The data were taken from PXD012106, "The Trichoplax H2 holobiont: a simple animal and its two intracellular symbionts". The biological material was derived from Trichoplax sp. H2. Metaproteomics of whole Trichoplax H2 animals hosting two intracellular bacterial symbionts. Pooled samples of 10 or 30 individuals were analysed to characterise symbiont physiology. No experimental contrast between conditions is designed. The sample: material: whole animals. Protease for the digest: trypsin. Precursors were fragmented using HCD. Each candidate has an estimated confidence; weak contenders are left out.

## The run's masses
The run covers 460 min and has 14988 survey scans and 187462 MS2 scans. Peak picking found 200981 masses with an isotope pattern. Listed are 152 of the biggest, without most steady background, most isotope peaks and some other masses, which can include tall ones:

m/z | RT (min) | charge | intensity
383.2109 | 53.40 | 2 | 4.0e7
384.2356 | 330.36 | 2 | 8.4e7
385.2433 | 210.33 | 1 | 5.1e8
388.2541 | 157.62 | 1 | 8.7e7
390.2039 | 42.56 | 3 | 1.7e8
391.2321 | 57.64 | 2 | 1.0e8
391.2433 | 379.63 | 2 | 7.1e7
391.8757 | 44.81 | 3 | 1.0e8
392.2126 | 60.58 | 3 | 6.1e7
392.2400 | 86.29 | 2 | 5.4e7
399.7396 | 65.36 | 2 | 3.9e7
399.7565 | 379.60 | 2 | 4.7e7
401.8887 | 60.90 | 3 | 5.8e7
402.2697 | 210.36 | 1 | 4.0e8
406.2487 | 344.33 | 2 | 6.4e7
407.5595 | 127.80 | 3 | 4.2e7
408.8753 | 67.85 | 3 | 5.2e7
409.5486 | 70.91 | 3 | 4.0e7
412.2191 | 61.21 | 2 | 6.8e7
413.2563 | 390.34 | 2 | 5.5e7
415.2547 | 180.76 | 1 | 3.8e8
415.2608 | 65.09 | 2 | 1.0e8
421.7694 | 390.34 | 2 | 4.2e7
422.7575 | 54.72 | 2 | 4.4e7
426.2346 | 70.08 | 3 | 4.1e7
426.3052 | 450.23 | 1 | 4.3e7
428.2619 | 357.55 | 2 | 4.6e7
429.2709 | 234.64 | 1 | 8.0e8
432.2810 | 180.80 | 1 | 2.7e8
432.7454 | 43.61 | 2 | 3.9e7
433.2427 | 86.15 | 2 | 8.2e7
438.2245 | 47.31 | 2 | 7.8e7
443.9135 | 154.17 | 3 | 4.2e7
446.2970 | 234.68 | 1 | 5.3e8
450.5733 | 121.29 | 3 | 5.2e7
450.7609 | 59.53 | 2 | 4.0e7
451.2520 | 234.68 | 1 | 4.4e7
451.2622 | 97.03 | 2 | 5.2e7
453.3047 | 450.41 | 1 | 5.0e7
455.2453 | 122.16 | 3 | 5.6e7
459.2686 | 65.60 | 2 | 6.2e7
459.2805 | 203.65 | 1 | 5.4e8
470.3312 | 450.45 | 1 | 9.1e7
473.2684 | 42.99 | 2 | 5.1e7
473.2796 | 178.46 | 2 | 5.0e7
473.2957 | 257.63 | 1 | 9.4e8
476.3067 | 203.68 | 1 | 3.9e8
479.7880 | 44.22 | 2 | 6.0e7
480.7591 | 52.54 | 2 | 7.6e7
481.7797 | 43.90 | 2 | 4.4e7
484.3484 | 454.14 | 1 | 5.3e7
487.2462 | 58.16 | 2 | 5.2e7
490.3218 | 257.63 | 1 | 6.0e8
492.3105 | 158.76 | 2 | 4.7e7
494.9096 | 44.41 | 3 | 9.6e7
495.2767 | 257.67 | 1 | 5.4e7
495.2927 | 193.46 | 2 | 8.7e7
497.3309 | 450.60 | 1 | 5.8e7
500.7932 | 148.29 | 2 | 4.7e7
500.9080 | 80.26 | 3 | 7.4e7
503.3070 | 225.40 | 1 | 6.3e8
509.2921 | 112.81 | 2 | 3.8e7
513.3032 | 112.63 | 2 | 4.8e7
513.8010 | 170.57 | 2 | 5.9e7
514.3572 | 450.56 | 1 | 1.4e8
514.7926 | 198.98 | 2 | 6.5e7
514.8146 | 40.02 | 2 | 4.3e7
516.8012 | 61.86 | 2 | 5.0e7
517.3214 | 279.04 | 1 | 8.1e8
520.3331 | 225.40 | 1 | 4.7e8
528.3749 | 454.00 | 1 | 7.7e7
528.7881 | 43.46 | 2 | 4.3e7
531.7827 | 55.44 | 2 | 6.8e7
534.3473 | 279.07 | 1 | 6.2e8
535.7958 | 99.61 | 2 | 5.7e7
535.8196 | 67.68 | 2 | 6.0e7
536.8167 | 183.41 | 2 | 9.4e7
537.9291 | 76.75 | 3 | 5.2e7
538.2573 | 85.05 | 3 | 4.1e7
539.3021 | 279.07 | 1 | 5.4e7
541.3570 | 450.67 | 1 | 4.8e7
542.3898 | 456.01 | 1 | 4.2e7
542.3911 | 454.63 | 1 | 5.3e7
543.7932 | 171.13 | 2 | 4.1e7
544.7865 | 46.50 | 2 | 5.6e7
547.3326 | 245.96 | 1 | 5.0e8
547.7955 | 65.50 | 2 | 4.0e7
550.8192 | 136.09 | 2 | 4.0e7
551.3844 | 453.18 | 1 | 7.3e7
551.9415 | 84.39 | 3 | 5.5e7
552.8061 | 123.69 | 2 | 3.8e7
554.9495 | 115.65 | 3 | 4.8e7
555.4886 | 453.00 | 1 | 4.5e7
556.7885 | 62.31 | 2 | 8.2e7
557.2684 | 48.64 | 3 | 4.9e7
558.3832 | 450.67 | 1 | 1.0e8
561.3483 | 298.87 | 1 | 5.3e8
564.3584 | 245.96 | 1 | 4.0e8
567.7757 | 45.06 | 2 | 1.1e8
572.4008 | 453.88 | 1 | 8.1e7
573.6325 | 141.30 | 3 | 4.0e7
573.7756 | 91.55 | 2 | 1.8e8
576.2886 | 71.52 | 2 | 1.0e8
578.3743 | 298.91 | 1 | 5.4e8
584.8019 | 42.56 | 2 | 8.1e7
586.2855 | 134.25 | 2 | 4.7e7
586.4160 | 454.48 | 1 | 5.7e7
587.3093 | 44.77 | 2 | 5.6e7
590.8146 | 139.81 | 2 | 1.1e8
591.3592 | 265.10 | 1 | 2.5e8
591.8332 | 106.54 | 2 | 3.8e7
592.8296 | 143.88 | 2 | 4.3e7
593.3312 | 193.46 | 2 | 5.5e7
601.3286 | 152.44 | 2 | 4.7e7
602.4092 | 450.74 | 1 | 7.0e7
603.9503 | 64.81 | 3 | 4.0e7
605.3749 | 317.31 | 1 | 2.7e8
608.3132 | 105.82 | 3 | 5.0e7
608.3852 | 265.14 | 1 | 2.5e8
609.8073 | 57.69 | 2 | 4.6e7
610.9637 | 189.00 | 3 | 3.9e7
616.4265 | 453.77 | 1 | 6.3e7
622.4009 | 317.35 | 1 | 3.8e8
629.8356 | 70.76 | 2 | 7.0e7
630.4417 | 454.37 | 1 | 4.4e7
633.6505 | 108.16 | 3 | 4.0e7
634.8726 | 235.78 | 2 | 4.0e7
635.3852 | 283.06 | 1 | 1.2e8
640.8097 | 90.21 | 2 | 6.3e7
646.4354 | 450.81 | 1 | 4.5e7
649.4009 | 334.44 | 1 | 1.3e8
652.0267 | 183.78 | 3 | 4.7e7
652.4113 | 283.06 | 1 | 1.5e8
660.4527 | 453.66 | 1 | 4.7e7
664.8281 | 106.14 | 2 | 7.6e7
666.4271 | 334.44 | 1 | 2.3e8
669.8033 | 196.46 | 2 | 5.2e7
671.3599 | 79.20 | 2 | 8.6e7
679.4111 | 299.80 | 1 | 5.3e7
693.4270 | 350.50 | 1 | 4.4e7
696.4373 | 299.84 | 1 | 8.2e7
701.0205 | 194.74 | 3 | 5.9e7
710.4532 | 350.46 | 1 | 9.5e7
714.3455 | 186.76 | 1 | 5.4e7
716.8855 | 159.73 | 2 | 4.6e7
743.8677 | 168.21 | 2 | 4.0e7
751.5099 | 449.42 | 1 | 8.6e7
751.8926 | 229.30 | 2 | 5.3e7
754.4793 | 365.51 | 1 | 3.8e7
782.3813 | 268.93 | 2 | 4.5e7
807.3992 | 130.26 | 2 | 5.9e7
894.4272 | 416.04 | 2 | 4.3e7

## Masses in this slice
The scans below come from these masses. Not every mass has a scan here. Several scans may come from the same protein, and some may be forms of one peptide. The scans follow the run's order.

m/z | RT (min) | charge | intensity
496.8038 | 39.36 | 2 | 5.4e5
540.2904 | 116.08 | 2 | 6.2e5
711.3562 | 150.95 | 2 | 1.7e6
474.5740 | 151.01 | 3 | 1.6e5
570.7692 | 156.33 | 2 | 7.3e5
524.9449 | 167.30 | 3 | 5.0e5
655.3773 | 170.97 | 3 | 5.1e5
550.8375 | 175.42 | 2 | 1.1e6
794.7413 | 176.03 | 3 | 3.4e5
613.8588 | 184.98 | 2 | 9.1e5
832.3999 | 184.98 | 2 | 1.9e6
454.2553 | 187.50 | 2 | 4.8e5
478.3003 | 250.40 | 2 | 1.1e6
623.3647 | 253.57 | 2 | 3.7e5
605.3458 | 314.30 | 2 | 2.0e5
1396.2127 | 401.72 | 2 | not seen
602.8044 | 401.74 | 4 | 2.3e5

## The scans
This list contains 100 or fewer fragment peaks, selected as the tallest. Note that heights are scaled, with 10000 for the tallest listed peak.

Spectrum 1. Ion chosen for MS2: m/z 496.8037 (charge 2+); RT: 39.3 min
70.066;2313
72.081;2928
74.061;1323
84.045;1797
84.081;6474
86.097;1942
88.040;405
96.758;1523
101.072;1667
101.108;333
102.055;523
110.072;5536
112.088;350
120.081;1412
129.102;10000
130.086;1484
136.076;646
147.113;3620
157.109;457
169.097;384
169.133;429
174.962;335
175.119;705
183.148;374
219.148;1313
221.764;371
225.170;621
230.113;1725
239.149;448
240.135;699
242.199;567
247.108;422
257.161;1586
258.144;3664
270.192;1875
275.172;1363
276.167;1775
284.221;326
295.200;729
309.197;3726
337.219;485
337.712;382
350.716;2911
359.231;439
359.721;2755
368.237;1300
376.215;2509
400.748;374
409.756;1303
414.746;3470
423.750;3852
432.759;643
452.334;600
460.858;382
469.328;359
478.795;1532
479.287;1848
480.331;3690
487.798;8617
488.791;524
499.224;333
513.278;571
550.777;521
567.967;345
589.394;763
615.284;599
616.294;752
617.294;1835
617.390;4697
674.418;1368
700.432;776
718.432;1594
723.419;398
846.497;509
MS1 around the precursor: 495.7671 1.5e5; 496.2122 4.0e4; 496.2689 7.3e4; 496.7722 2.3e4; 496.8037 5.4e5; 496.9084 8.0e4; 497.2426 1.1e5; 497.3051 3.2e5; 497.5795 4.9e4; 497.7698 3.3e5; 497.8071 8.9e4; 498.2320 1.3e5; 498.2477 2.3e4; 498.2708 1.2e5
Ranking:
1) RIPLHTQK (99%)
Protein: Alpha-2-macroglobulin domain-containing protein (TRIADDRAFT_63880, B3RVT6, Trichoplax adhaerens)
Annotation: 70.066 = immonium P, 74.061 = immonium T, 84.045 = immonium Q-17, 84.081 = immonium K-17, 86.097 = immonium L/I, 101.072 = immonium Q, 101.108 = immonium K, 110.072 = immonium H, 112.088 = immonium R-17, 129.102 = y1-18, 130.086 = y1-17, 147.113 = y1, 230.113 = internal TQ, 242.199 = a2, 257.161 = y2-18, 258.144 = y2-17, 270.192 = b2, 275.172 = y2, 309.197 = b5^2+, 350.716 = b6-18^2+, 359.721 = b6^2+, 376.215 = y3, 409.756 = y7-18^2+, 414.746 = b7-18^2+, 423.750 = b7^2+, 452.334 = a4, 480.331 = b4, 487.798 = precursor-18^2+, 513.278 = y4, 589.394 = a5, 617.390 = b5, 700.432 = b6-18, 718.432 = b6, 723.419 = y6, 846.497 = b7

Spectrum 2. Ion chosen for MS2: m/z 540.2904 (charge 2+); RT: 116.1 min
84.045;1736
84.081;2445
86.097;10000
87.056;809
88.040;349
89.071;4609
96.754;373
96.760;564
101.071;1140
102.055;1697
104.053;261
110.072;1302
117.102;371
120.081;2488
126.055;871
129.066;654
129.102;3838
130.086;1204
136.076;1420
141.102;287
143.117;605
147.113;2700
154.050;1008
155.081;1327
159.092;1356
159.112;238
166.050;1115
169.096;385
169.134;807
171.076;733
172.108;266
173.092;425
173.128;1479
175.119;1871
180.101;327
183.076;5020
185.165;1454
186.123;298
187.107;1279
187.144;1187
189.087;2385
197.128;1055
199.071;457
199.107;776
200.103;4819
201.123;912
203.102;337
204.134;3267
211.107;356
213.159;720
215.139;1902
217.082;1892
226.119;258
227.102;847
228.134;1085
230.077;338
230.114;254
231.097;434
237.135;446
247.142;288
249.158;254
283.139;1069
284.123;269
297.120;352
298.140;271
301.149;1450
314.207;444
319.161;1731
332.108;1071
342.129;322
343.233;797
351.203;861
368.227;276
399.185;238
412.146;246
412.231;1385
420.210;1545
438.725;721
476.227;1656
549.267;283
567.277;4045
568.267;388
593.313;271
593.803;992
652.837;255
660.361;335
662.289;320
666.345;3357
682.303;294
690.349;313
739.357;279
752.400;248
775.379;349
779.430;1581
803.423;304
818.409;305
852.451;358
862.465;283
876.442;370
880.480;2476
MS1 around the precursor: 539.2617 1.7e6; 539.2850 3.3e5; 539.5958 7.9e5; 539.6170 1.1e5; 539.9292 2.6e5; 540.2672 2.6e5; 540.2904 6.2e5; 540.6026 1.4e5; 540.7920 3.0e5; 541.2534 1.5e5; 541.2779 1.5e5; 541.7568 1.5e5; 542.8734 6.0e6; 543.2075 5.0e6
Ranking:
1) AQTLVFTDGK (99%)
Protein: Alpha-2-macroglobulin domain-containing protein (TRIADDRAFT_63880, B3RVT6, Trichoplax adhaerens)
Annotation: 84.045 = immonium Q-17, 84.081 = immonium K-17, 86.097 = immonium L/I, 88.040 = immonium D, 101.071 = immonium Q, 120.081 = immonium F, 129.102 = y1-18, 130.086 = y1-17, 147.113 = y1, 172.108 = a2, 183.076 = b2-17, 185.165 = internal LV-28, 186.123 = y2-18, 187.107 = y2-17, 187.144 = internal TL-28, 189.087 = internal TD-28, 197.128 = internal TL-18, 199.071 = internal TD-18, 200.103 = b2, 204.134 = y2, 213.159 = internal LV, 215.139 = internal TL, 217.082 = internal TD, 230.114 = internal QT, 247.142 = internal VF, 283.139 = b3-18, 284.123 = b3-17, 301.149 = b3, 314.207 = internal TLV, 319.161 = y3, 420.210 = y4, 549.267 = y5-18, 567.277 = y5, 666.345 = y6, 779.430 = y7, 862.465 = y8-18, 876.442 = b8, 880.480 = y8

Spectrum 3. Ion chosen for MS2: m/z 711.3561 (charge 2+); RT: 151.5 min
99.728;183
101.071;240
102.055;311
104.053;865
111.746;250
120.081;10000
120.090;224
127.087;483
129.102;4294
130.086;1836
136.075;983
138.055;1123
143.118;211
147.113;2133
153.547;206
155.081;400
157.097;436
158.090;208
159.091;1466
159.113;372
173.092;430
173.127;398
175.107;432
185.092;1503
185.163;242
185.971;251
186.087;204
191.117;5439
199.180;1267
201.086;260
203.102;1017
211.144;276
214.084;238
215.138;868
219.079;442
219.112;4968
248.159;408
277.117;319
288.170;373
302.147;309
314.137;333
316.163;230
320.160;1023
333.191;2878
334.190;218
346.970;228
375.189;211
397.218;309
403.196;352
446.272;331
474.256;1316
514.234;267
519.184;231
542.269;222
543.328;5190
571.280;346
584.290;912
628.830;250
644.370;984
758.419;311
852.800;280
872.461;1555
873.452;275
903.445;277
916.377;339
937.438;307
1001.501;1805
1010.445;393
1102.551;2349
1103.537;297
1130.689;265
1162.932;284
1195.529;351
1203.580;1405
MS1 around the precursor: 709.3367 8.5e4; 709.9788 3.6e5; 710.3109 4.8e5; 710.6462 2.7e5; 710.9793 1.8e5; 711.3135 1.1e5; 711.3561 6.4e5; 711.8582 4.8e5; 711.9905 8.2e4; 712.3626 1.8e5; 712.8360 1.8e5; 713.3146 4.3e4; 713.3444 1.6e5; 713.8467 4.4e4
Ranking:
1) FATTENNTPIWK (99%)
Protein: Alpha-2-macroglobulin domain-containing protein (TRIADDRAFT_63880, B3RVT6, Trichoplax adhaerens)
Annotation: 102.055 = immonium E, 120.081 = immonium F, 129.102 = y1-18, 130.086 = y1-17, 147.113 = y1, 155.081 = internal AT-18, 159.091 = immonium W, 173.092 = internal AT, 175.107 = internal TT-28, 185.092 = internal TT-18, 191.117 = a2, 203.102 = internal TT, 211.144 = internal PI, 219.112 = b2, 302.147 = b3-18, 316.163 = y2-17, 320.160 = b3, 333.191 = y2, 403.196 = b4-18, 446.272 = y3, 543.328 = y4, 644.370 = y5, 758.419 = y6, 872.461 = y7, 1001.501 = y8, 1102.551 = y9

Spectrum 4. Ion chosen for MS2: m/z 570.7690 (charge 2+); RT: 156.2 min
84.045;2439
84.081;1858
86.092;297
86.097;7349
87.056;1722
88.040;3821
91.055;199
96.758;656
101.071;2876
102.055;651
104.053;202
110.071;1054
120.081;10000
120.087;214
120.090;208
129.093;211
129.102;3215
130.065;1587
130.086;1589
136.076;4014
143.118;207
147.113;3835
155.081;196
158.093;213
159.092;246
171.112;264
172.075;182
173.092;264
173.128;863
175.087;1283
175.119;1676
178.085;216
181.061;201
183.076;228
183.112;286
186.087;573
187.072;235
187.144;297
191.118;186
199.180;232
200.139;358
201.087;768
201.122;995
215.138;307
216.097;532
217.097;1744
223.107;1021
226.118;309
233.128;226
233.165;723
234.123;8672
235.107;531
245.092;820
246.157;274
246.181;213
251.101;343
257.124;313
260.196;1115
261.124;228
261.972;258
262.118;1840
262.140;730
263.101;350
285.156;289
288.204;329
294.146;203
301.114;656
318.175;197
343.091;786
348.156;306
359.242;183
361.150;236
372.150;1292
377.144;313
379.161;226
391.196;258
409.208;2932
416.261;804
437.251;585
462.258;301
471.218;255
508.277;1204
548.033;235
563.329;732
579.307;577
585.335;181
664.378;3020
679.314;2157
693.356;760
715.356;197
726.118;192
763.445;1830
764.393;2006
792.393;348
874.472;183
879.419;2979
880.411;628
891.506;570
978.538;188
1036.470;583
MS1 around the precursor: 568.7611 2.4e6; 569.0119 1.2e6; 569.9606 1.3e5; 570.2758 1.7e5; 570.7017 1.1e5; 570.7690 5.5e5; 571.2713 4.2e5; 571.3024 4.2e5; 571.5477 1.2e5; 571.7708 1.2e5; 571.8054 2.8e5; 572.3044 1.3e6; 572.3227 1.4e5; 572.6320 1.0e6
Ranking:
1) NFDANAVFDK (99%)
Protein: Alpha-2-macroglobulin domain-containing protein (TRIADDRAFT_63880, B3RVT6, Trichoplax adhaerens)
Annotation: 84.081 = immonium K-17, 87.056 = a1, 88.040 = immonium D, 120.081 = immonium F, 129.102 = y1-18, 130.086 = y1-17, 147.113 = y1, 234.123 = a2, 245.092 = b2-17, 257.124 = internal ANA, 262.118 = b2, 262.140 = y2, 285.156 = internal NAV, 301.114 = internal DAN, 372.150 = internal DANA, 377.144 = b3, 391.196 = y3-18, 409.208 = y3, 508.277 = y4, 579.307 = y5, 693.356 = y6, 764.393 = y7, 879.419 = y8
Probable second peptide in the scan: YSQVTFGLAR [z=2] - 175.119 = y1, 246.157 = y2, 251.101 = b2, 359.242 = y3, 379.161 = b3, 416.261 = y4, 563.329 = y5, 664.378 = y6, 763.445 = y7, 891.506 = y8, 978.538 = y9

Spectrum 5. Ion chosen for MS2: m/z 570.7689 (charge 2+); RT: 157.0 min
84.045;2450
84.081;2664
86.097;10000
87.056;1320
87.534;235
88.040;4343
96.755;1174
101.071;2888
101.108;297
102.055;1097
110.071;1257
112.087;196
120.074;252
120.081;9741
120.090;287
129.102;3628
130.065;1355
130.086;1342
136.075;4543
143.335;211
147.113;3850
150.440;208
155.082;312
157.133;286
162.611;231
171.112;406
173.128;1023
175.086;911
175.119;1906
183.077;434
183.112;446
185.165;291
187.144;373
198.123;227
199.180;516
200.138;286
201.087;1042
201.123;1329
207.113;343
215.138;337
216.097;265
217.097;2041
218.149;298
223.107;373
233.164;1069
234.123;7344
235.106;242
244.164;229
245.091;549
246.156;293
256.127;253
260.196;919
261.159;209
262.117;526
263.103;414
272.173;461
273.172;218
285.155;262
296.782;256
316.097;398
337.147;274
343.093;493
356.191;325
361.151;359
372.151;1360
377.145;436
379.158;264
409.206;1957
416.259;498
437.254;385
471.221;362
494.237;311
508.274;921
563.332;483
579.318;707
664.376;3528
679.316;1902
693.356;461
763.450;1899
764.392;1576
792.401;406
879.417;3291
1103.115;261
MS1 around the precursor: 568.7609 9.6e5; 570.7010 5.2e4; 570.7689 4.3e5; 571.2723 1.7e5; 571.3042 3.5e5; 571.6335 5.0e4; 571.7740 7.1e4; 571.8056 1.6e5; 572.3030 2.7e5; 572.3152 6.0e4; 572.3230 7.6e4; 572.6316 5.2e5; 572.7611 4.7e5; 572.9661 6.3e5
The same precursor as scan 4. The peaks in common include that scan's b2, b3, y1, y3, y4, y5, y6 and y7.
Ranking:
1) NFDANAVFDK (99%)
Protein: Alpha-2-macroglobulin domain-containing protein (TRIADDRAFT_63880, B3RVT6, Trichoplax adhaerens)
Annotation: 84.081 = immonium K-17, 87.056 = a1, 88.040 = immonium D, 101.108 = immonium K, 120.081 = immonium F, 129.102 = y1-18, 130.086 = y1-17, 147.113 = y1, 234.123 = a2, 245.091 = b2-17, 262.117 = b2, 285.155 = internal NAV, 356.191 = internal ANAV, 372.151 = internal DANA, 377.145 = b3, 409.206 = y3, 508.274 = y4, 579.318 = y5, 693.356 = y6, 764.392 = y7
Probable second peptide in the scan: YSQVTFGLAR [z=2] - 175.119 = y1, 246.156 = y2, 379.158 = b3, 416.259 = y4, 563.332 = y5, 664.376 = y6, 763.450 = y7

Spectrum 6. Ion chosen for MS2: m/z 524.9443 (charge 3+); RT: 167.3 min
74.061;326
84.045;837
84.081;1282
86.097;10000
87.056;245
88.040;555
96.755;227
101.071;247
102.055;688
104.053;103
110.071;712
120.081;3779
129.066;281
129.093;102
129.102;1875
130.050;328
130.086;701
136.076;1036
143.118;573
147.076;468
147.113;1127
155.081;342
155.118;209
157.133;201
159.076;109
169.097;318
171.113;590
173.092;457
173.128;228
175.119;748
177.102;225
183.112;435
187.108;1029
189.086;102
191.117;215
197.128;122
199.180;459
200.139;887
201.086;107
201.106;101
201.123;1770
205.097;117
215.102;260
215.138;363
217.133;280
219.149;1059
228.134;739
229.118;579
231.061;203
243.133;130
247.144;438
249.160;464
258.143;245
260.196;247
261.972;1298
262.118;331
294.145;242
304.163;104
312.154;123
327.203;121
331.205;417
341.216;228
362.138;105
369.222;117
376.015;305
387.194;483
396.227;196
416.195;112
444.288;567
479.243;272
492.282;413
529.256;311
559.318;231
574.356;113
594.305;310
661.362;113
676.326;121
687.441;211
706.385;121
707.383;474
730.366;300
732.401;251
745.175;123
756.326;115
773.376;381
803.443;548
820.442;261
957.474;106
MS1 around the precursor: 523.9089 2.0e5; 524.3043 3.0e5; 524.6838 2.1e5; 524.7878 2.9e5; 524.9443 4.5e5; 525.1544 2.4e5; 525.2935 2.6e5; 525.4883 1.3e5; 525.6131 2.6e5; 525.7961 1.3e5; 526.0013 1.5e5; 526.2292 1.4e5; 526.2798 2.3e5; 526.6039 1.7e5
Ranking:
1) LGGFVAAHDTC(+57.02)LALK (90%)
Protein: Alpha-2-macroglobulin domain-containing protein (TRIADDRAFT_63880, B3RVT6, Trichoplax adhaerens)
Annotation: 74.061 = y1^2+, 84.081 = immonium K-17, 86.097 = immonium L/I, 88.040 = immonium D, 110.071 = immonium H, 120.081 = immonium F, 129.102 = y1-18, 130.086 = y1-17, 143.118 = a2, 147.113 = y1, 171.113 = b2, 177.102 = internal GF-28, 200.139 = a3, 205.097 = internal GF, 219.149 = internal FV-28, 228.134 = b3, 247.144 = internal FV, 260.196 = y2, 262.118 = internal GGF, 304.163 = internal GFV, 479.243 = y8^2+, 730.366 = y14^2+, 957.474 = y8

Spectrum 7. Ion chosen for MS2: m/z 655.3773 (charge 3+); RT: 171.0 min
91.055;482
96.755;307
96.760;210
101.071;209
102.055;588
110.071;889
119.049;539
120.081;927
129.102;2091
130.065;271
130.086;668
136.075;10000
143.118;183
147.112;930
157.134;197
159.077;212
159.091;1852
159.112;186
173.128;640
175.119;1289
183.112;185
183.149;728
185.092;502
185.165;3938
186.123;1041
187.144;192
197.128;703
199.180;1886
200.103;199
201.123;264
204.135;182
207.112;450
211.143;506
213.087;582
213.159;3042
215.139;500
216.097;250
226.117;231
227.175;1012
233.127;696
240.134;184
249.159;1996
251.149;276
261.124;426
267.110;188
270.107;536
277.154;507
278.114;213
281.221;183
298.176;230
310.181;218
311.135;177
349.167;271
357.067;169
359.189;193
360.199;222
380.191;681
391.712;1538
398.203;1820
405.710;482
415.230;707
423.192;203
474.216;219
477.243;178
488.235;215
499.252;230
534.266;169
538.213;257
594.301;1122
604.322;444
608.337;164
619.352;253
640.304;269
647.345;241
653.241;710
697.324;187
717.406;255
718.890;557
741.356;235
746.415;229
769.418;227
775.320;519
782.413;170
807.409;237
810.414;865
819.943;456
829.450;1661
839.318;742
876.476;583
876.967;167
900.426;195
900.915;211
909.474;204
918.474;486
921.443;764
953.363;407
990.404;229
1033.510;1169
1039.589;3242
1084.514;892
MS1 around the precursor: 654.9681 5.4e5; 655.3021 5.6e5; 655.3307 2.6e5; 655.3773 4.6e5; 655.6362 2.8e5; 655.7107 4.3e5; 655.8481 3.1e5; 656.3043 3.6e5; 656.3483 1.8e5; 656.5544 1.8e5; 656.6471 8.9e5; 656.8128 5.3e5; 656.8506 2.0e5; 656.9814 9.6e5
Ranking:
1) VLLTTPDGKPIPNTQTIR (90%)
Protein: Alpha-2-macroglobulin domain-containing protein (TRIADDRAFT_63880, B3RVT6, Trichoplax adhaerens)
Annotation: 101.071 = immonium Q, 175.119 = y1, 185.165 = a2, 186.123 = y3-18^2+, 213.159 = b2, 270.107 = internal PDG, 398.203 = internal PDGK, 415.230 = y7^2+, 608.337 = internal PDGKPI, 718.890 = y13^2+, 769.418 = y14^2+, 819.943 = y15^2+, 829.450 = y7, 876.476 = y16^2+, 1039.589 = y9

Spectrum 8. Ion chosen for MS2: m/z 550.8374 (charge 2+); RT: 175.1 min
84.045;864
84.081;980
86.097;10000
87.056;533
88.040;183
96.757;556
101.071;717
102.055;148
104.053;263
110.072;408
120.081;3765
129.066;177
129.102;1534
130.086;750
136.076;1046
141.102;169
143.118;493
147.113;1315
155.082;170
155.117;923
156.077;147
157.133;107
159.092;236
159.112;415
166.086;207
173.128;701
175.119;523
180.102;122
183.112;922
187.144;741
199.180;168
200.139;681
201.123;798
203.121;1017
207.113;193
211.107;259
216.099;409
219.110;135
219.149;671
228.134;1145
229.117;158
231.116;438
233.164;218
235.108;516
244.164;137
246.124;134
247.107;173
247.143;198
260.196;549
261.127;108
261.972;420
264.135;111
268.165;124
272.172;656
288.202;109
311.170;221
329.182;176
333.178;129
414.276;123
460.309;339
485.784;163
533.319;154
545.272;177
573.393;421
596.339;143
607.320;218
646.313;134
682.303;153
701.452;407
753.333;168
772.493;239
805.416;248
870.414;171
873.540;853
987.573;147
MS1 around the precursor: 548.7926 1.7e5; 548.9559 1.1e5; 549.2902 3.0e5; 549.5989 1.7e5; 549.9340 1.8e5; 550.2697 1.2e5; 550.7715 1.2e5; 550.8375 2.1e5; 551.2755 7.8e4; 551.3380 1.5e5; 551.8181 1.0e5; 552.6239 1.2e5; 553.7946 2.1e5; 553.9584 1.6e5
Ranking:
1) INTAQLSLLK (99%)
Protein: Alpha-2-macroglobulin domain-containing protein (TRIADDRAFT_63880, B3RVT6, Trichoplax adhaerens)
Annotation: 84.045 = immonium Q-17, 84.081 = immonium K-17, 86.097 = immonium L/I, 87.056 = immonium N, 101.071 = immonium Q, 129.102 = y1-18, 130.086 = y1-17, 147.113 = y1, 173.128 = internal LS-28, 183.112 = internal LS-18, 200.139 = a2, 201.123 = internal LS, 211.107 = b2-17, 216.099 = internal NT, 228.134 = b2, 260.196 = y2, 311.170 = b3-18, 329.182 = b3, 460.309 = y4, 485.784 = y9-17^2+, 573.393 = y5, 701.452 = y6, 772.493 = y7, 873.540 = y8, 987.573 = y9

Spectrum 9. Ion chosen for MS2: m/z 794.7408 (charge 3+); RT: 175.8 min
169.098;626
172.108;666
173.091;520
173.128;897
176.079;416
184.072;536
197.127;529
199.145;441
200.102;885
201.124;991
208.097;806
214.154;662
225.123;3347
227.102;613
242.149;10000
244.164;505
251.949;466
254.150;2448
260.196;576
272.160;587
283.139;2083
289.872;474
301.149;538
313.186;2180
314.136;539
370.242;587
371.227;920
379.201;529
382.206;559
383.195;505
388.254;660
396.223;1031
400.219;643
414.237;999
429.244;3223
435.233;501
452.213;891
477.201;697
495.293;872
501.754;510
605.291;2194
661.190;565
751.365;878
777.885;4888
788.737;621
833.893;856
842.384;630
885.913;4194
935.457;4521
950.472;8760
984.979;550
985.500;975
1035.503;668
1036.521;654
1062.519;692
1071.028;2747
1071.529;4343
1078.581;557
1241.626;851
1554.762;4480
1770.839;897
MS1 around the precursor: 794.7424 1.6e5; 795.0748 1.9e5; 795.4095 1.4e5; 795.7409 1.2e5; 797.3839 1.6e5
Ranking:
1) IQATVVSEPESYKPGMNYQIK (99%)
Protein: Alpha-2-macroglobulin domain-containing protein (TRIADDRAFT_63880, B3RVT6, Trichoplax adhaerens)
Annotation: 172.108 = internal QA-28, 173.091 = internal AT, 173.128 = internal TV-28, 199.145 = internal VV, 200.102 = internal QA, 201.124 = internal TV, 214.154 = a2, 225.123 = b2-17, 227.102 = internal EP, 242.149 = b2, 254.150 = internal ATV-18, 260.196 = y2, 272.160 = internal ATV, 283.139 = internal QAT-18, 301.149 = internal QAT, 313.186 = b3, 314.136 = internal SEP, 370.242 = y3-18, 371.227 = y3-17, 388.254 = y3, 396.223 = b4-18, 400.219 = internal QATV, 414.237 = b4, 495.293 = b5-18, 605.291 = internal PESYK, 777.885 = y13^2+, 788.737 = precursor-18^3+, 833.893 = y14-17^2+, 885.913 = y15^2+, 935.457 = y16^2+, 950.472 = y8, 984.979 = y17^2+, 1035.503 = y18^2+, 1036.521 = b10-18, 1062.519 = y19-17^2+, 1071.028 = y19^2+, 1071.529 = y19^2+ isotope, 1078.581 = y9, 1241.626 = y10, 1554.762 = y13, 1770.839 = y15

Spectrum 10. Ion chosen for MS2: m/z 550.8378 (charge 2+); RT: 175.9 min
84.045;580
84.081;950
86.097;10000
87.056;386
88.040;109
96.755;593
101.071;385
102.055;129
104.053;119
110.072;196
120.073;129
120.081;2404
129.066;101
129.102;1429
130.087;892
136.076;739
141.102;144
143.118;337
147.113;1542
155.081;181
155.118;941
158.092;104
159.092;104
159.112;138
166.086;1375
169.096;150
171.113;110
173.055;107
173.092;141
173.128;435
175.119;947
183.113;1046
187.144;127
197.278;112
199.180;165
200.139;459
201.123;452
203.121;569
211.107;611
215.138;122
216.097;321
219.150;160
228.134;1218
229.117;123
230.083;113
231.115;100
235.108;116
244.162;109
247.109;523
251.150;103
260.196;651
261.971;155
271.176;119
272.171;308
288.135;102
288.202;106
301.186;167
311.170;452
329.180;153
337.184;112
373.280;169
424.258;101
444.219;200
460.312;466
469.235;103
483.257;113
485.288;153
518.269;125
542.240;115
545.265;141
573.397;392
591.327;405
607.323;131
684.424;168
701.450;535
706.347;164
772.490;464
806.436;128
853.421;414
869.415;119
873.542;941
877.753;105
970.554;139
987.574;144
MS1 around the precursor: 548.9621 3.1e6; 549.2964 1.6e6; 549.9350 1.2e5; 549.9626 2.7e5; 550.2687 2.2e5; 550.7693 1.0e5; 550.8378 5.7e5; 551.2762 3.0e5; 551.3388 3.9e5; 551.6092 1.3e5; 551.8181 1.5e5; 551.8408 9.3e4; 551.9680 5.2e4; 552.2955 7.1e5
The same precursor as scan 8. Shared peaks include that scan's y1, y2, y4, y5, y6, y7, y8 and y9.
Ranking:
1) INTAQLSLLK (99%)
Protein: Alpha-2-macroglobulin domain-containing protein (TRIADDRAFT_63880, B3RVT6, Trichoplax adhaerens)
Annotation: 84.045 = immonium Q-17, 84.081 = immonium K-17, 86.097 = immonium L/I, 87.056 = immonium N, 101.071 = immonium Q, 129.102 = y1-18, 130.087 = y1-17, 147.113 = y1, 155.081 = internal TA-18, 173.092 = internal TA, 173.128 = internal LS-28, 183.113 = internal LS-18, 200.139 = a2, 201.123 = internal LS, 211.107 = b2-17, 216.097 = internal NT, 228.134 = b2, 260.196 = y2, 301.186 = a3, 311.170 = b3-18, 329.180 = b3, 373.280 = y3, 460.312 = y4, 485.288 = y9-18^2+, 573.397 = y5, 684.424 = y6-17, 701.450 = y6, 772.490 = y7, 873.542 = y8, 970.554 = y9-17, 987.574 = y9

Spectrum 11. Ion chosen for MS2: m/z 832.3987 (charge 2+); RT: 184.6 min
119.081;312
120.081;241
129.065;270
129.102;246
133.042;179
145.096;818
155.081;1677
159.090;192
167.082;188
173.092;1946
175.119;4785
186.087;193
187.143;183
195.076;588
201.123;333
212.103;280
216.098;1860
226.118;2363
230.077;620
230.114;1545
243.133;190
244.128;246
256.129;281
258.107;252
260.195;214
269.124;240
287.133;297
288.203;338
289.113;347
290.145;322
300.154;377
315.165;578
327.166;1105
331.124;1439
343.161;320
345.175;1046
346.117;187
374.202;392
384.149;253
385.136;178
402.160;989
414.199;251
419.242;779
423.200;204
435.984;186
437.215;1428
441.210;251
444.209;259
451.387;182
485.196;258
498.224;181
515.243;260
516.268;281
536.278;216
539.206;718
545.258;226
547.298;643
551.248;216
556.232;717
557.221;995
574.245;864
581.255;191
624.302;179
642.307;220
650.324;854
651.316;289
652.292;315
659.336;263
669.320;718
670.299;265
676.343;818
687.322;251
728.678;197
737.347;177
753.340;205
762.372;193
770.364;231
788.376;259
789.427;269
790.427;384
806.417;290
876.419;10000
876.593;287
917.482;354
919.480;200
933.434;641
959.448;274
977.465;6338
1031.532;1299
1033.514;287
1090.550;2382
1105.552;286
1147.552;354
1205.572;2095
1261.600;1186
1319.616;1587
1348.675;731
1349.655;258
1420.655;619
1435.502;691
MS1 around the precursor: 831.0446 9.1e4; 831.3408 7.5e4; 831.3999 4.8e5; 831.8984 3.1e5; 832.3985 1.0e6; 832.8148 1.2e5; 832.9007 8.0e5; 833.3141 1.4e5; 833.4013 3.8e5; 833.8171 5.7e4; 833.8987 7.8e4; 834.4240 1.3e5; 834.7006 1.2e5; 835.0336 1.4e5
Ranking:
1) ATATNDITPENVFDR (99%)
Protein: Alpha-2-macroglobulin domain-containing protein (TRIADDRAFT_63880, B3RVT6, Trichoplax adhaerens)
Annotation: 120.081 = immonium F, 145.096 = a2, 155.081 = b2-18, 173.092 = b2, 175.119 = y1, 216.098 = internal TN, 226.118 = b3-18, 230.077 = internal ND, 244.128 = b3, 269.124 = internal ATN-18, 287.133 = internal ATN, 290.145 = y2, 327.166 = b4-18, 331.124 = internal TND, 343.161 = internal NDI, 345.175 = b4, 402.160 = internal ATND, 437.215 = y3, 441.210 = b5-18, 444.209 = internal TNDI, 536.278 = y4, 556.232 = b6-18, 557.221 = b6-17, 574.245 = b6, 650.324 = y5, 659.336 = a7, 669.320 = b7-18, 670.299 = b7-17, 687.322 = b7, 737.347 = y13-18^2+, 770.364 = b8-18, 788.376 = b8, 876.419 = y7, 959.448 = y8-18, 977.465 = y8, 1090.550 = y9, 1205.572 = y10, 1319.616 = y11, 1420.655 = y12

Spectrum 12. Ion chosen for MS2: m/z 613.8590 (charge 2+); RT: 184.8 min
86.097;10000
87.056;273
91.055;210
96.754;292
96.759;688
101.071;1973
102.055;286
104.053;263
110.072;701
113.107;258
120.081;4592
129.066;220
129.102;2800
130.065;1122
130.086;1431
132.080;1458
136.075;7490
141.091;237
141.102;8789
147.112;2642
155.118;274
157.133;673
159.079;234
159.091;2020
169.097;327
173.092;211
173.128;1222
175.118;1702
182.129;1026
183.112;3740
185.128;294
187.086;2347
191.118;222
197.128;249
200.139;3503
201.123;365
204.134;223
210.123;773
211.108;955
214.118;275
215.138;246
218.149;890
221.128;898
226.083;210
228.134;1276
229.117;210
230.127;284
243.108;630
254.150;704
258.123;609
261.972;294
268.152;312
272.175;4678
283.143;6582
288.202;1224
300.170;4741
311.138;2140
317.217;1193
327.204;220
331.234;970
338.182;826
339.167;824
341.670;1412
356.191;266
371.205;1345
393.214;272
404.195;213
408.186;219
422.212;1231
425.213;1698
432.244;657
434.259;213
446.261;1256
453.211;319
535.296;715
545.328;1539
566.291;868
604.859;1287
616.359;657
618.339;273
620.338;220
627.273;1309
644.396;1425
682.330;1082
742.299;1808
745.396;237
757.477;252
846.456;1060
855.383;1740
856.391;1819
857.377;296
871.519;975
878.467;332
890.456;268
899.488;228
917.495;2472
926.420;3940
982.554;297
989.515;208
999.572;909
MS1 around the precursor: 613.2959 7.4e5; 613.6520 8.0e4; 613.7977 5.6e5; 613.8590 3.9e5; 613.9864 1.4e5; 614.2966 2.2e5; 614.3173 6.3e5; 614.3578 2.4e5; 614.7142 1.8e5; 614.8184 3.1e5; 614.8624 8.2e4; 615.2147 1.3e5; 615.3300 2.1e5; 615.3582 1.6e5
Ranking:
1) QVQNLVVDLAK (99%)
Protein: Alpha-2-macroglobulin domain-containing protein (TRIADDRAFT_63880, B3RVT6, Trichoplax adhaerens)
Annotation: 86.097 = immonium L/I, 87.056 = immonium N, 101.071 = a1, 129.102 = y1-18, 130.086 = y1-17, 147.112 = y1, 200.139 = a2, 201.123 = y2-17, 210.123 = b2-18, 211.108 = b2-17, 218.149 = y2, 228.134 = b2, 327.204 = internal NLV, 331.234 = y3, 338.182 = b3-18, 339.167 = b3-17, 356.191 = b3, 446.261 = y4, 453.211 = b4-17, 545.328 = y5, 566.291 = b5-17, 644.396 = y6, 757.477 = y7, 871.519 = y8, 878.467 = b8-18, 982.554 = y9-17, 999.572 = y9
Probable second peptide in the scan: LWAIDSDSYR [z=2] - 175.118 = y1, 300.170 = b2, 371.205 = b3, 425.213 = y3, 627.273 = y5, 742.299 = y6, 855.383 = y7, 926.420 = y8

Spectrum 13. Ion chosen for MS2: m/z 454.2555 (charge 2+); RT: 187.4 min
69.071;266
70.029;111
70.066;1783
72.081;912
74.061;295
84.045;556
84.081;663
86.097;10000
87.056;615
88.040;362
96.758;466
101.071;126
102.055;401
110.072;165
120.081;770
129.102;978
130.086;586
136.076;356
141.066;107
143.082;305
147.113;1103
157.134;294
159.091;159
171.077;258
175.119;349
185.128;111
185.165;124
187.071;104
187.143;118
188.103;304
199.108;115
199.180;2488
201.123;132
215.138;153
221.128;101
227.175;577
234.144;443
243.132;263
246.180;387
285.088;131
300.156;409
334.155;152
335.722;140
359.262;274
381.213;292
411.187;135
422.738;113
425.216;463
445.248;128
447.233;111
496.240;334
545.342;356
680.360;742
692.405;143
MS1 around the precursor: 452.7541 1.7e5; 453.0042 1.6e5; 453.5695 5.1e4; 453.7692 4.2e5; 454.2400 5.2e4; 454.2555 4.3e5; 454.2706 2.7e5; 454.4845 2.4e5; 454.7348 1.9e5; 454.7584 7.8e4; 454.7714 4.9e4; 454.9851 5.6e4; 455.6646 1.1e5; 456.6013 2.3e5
Ranking:
1) NTFWLVK (80%)
Protein: Alpha-2-macroglobulin domain-containing protein (TRIADDRAFT_63880, B3RVT6, Trichoplax adhaerens), if the peptide is right
Annotation: 72.081 = immonium V, 74.061 = immonium T, 84.081 = immonium K-17, 86.097 = immonium L/I, 87.056 = a1, 120.081 = immonium F, 129.102 = y1-18, 130.086 = y1-17, 147.113 = y1, 159.091 = immonium W, 188.103 = a2, 246.180 = y2, 334.155 = internal FW, 359.262 = y3, 445.248 = precursor-18^2+, 447.233 = internal FWL, 545.342 = y4, 692.405 = y5

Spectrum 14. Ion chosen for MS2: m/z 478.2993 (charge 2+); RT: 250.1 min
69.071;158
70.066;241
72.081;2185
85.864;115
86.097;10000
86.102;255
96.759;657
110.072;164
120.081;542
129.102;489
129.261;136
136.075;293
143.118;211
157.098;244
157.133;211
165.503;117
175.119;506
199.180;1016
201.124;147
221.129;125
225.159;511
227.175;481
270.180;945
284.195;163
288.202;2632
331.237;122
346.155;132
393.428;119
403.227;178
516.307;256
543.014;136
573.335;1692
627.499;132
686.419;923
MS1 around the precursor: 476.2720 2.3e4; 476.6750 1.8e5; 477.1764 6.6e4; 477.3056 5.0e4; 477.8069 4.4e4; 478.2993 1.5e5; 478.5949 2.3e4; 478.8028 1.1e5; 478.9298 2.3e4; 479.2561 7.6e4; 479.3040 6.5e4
Ranking:
1) VGILGIDIR (99%)
Protein: Alpha-2-macroglobulin domain-containing protein (TRIADDRAFT_63880, B3RVT6, Trichoplax adhaerens)
Annotation: 72.081 = immonium V, 86.097 = immonium L/I, 129.102 = a2, 157.098 = b2, 175.119 = y1, 199.180 = internal IL-28, 227.175 = internal IL, 270.180 = b3, 284.195 = internal GIL, 288.202 = y2, 403.227 = y3, 516.307 = y4, 573.335 = y5, 686.419 = y6

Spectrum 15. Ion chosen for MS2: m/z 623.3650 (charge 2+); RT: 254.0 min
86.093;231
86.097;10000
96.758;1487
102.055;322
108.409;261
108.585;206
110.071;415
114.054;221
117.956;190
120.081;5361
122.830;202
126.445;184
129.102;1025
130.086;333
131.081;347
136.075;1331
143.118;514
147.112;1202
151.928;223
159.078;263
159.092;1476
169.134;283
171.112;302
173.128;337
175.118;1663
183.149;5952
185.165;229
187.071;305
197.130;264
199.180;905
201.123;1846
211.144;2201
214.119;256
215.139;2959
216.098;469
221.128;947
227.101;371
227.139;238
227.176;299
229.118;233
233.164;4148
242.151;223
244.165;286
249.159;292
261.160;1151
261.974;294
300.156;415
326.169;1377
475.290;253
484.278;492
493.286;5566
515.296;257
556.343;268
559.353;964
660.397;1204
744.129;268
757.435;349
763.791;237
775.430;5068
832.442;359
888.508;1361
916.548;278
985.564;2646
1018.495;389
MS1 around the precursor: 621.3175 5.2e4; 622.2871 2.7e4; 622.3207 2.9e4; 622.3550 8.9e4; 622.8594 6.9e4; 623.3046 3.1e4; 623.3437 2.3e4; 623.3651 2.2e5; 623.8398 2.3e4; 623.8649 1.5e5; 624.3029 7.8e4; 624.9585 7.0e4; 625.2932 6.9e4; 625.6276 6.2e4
Ranking:
1) LFPIDTSVVVR (99%)
Protein: Alpha-2-macroglobulin domain-containing protein (TRIADDRAFT_63880, B3RVT6, Trichoplax adhaerens)
Annotation: 86.097 = immonium L/I, 120.081 = immonium F, 175.118 = y1, 183.149 = internal PI-28, 201.123 = internal ID-28, 211.144 = internal PI, 229.118 = internal ID, 233.164 = a2, 261.160 = b2, 326.169 = internal PID, 484.278 = y9-18^2+, 493.286 = y9^2+, 559.353 = y5, 660.397 = y6, 775.430 = y7, 888.508 = y8, 985.564 = y9

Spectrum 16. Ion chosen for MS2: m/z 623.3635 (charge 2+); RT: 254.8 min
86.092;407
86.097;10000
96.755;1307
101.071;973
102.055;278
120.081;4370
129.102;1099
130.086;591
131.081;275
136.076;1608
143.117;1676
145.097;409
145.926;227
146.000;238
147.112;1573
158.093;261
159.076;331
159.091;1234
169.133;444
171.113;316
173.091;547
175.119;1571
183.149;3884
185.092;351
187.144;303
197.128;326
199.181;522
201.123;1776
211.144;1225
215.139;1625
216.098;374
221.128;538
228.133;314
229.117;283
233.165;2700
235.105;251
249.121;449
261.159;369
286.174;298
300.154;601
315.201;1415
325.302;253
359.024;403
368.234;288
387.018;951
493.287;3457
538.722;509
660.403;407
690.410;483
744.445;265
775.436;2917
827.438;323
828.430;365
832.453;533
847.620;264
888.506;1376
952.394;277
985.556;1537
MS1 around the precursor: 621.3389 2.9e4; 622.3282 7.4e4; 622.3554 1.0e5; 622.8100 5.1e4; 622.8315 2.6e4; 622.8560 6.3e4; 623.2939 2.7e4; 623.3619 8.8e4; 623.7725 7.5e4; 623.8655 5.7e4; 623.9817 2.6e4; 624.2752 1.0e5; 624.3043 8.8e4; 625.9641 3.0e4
The same precursor as scan 15. Shared peaks include that scan's b2, y1, y6, y7, y8 and y9^2+.
Ranking:
1) LFPIDTSVVVR (98%)
Protein: Alpha-2-macroglobulin domain-containing protein (TRIADDRAFT_63880, B3RVT6, Trichoplax adhaerens)
Annotation: 86.097 = immonium L/I, 120.081 = immonium F, 158.093 = y1-17, 175.119 = y1, 183.149 = internal PI-28, 201.123 = internal ID-28, 211.144 = internal PI, 229.117 = internal ID, 233.165 = a2, 261.159 = b2, 286.174 = internal SVV, 493.287 = y9^2+, 660.403 = y6, 775.436 = y7, 888.506 = y8

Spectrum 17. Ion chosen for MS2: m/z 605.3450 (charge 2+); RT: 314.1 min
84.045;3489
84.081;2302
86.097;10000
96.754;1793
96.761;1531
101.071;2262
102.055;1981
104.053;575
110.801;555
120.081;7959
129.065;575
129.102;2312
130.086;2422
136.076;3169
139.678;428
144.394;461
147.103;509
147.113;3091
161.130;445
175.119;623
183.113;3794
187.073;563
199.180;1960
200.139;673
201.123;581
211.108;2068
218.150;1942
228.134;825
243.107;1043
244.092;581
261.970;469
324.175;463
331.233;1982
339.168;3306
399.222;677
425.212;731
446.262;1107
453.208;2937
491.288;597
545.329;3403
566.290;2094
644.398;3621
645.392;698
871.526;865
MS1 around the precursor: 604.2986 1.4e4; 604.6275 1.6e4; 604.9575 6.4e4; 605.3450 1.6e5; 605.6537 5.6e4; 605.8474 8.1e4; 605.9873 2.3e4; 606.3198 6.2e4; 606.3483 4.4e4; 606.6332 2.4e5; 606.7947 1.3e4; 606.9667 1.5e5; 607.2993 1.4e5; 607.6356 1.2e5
Compared with scan 12, this peptide measures about 17.03 Da lighter. Shared peaks include scan 12's y1, y2, y3, y4, y5, y6 and y8. Moved by the same mass: that scan's b2 to 211.108, b3 to 339.168.
Ranking:
1) (-17.03)-QVQNLVVDLAK (99%)
Protein: Alpha-2-macroglobulin domain-containing protein (TRIADDRAFT_63880, B3RVT6, Trichoplax adhaerens)
Annotation: 84.045 = a1, 84.081 = immonium K-17, 86.097 = immonium L/I, 101.071 = immonium Q, 129.102 = y1-18, 130.086 = y1-17, 147.113 = y1, 183.113 = a2, 200.139 = y2-18, 201.123 = y2-17, 211.108 = b2, 218.150 = y2, 228.134 = internal VQ, 243.107 = internal QN, 331.233 = y3, 339.168 = b3, 399.222 = internal VDLA, 425.212 = a4, 446.262 = y4, 453.208 = b4, 491.288 = y9-18^2+, 545.329 = y5, 566.290 = b5, 644.398 = y6, 871.526 = y8

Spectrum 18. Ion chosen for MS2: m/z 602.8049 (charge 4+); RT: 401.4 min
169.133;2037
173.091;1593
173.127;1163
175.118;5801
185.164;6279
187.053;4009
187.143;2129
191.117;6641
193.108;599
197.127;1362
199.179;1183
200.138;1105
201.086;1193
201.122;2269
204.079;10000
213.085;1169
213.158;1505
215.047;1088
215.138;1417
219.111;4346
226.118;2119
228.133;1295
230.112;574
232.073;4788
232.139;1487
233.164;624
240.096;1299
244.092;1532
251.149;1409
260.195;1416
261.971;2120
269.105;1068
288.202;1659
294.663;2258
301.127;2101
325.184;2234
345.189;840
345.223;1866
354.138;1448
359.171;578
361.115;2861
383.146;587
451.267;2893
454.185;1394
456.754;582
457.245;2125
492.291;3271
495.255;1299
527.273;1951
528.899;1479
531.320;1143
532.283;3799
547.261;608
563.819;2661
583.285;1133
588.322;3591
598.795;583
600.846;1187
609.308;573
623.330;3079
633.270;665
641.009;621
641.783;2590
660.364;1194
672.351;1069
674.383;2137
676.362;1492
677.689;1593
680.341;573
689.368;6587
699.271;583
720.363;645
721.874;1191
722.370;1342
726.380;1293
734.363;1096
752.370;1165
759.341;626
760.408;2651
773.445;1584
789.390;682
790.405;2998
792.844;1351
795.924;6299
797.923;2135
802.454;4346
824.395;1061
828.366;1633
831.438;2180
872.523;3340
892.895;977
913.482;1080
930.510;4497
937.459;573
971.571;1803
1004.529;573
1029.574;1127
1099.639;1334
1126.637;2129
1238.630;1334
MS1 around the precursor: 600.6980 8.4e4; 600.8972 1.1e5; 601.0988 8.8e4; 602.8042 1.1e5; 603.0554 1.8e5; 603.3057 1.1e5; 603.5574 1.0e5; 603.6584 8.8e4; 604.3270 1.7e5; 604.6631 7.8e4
Ranking:
1) C(+57.02)AEQNLIHMNAPVQLTHYLR (99%)
Protein: Alpha-2-macroglobulin domain-containing protein (TRIADDRAFT_63880, B3RVT6, Trichoplax adhaerens)
Annotation: 175.118 = y1, 204.079 = a2, 232.073 = b2, 288.202 = y2, 294.663 = y4^2+, 325.184 = internal PVQ, 345.189 = y5^2+, 361.115 = b3, 383.146 = internal HMN, 451.267 = y3, 454.185 = internal HMNA, 456.754 = y7-18^2+, 457.245 = y7-17^2+, 527.273 = y13^3+, 563.819 = y9^2+, 588.322 = y4, 633.270 = b11-17^2+, 641.783 = b11^2+, 672.351 = y5-17, 689.368 = y5, 699.271 = b6-17, 721.874 = y12^2+, 722.370 = y12^2+ isotope, 726.380 = y18^3+, 790.405 = y13^2+, 802.454 = y6, 913.482 = y7-17, 930.510 = y7, 1029.574 = y8, 1126.637 = y9

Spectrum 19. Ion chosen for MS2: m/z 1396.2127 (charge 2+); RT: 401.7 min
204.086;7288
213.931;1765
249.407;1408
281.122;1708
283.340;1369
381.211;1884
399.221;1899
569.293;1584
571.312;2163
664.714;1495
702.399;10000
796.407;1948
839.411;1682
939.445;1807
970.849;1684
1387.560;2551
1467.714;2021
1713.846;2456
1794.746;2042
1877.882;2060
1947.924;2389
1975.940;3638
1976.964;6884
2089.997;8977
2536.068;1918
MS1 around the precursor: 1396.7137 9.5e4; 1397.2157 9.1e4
Ranking:
1) LYEFSRPEIQTTTFYVNPSLTTAL (60%)
Protein: Alpha-2-macroglobulin domain-containing protein (TRIADDRAFT_63880, B3RVT6, Trichoplax adhaerens), if the peptide is right
Annotation: 399.221 = internal PSLT, 569.293 = internal PEIQT, 571.312 = internal PSLTTA, 702.399 = y7, 796.407 = b6, 1713.846 = b14, 2089.997 = b17

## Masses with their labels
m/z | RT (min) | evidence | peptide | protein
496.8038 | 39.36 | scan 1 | RIPLHTQK | Alpha-2-macroglobulin domain-containing protein (B3RVT6)
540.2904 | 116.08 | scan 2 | AQTLVFTDGK | Alpha-2-macroglobulin domain-containing protein (B3RVT6)
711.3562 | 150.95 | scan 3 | FATTENNTPIWK | Alpha-2-macroglobulin domain-containing protein (B3RVT6)
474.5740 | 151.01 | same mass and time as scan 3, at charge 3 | FATTENNTPIWK | Alpha-2-macroglobulin domain-containing protein (B3RVT6)
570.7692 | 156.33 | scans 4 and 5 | NFDANAVFDK | Alpha-2-macroglobulin domain-containing protein (B3RVT6)
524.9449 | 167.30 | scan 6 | LGGFVAAHDTC(+57.02)LALK | Alpha-2-macroglobulin domain-containing protein (B3RVT6)
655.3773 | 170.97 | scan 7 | VLLTTPDGKPIPNTQTIR | Alpha-2-macroglobulin domain-containing protein (B3RVT6)
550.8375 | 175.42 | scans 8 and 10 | INTAQLSLLK | Alpha-2-macroglobulin domain-containing protein (B3RVT6)
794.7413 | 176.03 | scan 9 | IQATVVSEPESYKPGMNYQIK | Alpha-2-macroglobulin domain-containing protein (B3RVT6)
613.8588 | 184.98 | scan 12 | QVQNLVVDLAK | Alpha-2-macroglobulin domain-containing protein (B3RVT6)
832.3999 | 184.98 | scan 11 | ATATNDITPENVFDR | Alpha-2-macroglobulin domain-containing protein (B3RVT6)
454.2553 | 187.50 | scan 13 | NTFWLVK (uncertain) | Alpha-2-macroglobulin domain-containing protein (B3RVT6), if the peptide is right
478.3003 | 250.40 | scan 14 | VGILGIDIR | Alpha-2-macroglobulin domain-containing protein (B3RVT6)
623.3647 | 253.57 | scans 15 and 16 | LFPIDTSVVVR | Alpha-2-macroglobulin domain-containing protein (B3RVT6)
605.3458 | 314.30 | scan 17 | (-17.03)-QVQNLVVDLAK | Alpha-2-macroglobulin domain-containing protein (B3RVT6)
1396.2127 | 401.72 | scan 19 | LYEFSRPEIQTTTFYVNPSLTTAL (uncertain) | Alpha-2-macroglobulin domain-containing protein (B3RVT6), if the peptide is right
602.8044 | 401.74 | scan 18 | C(+57.02)AEQNLIHMNAPVQLTHYLR | Alpha-2-macroglobulin domain-containing protein (B3RVT6)

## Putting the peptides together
- Scans 1, 2, 3, 4, 5, 6, 7, 8, 9, 10, 11, 12, 14, 15, 16, 17 and 18: 13 peptides of Alpha-2-macroglobulin domain-containing protein (TRIADDRAFT_63880, B3RVT6, Trichoplax adhaerens). These scans cover residues 280-289, 321-367, 559-567, 571-585, 613-632, 846-856, 902-921, 985-995, 1099-1110 and 1167-1181 of its 1393 residues. Scans 13 and 19 may belong here too.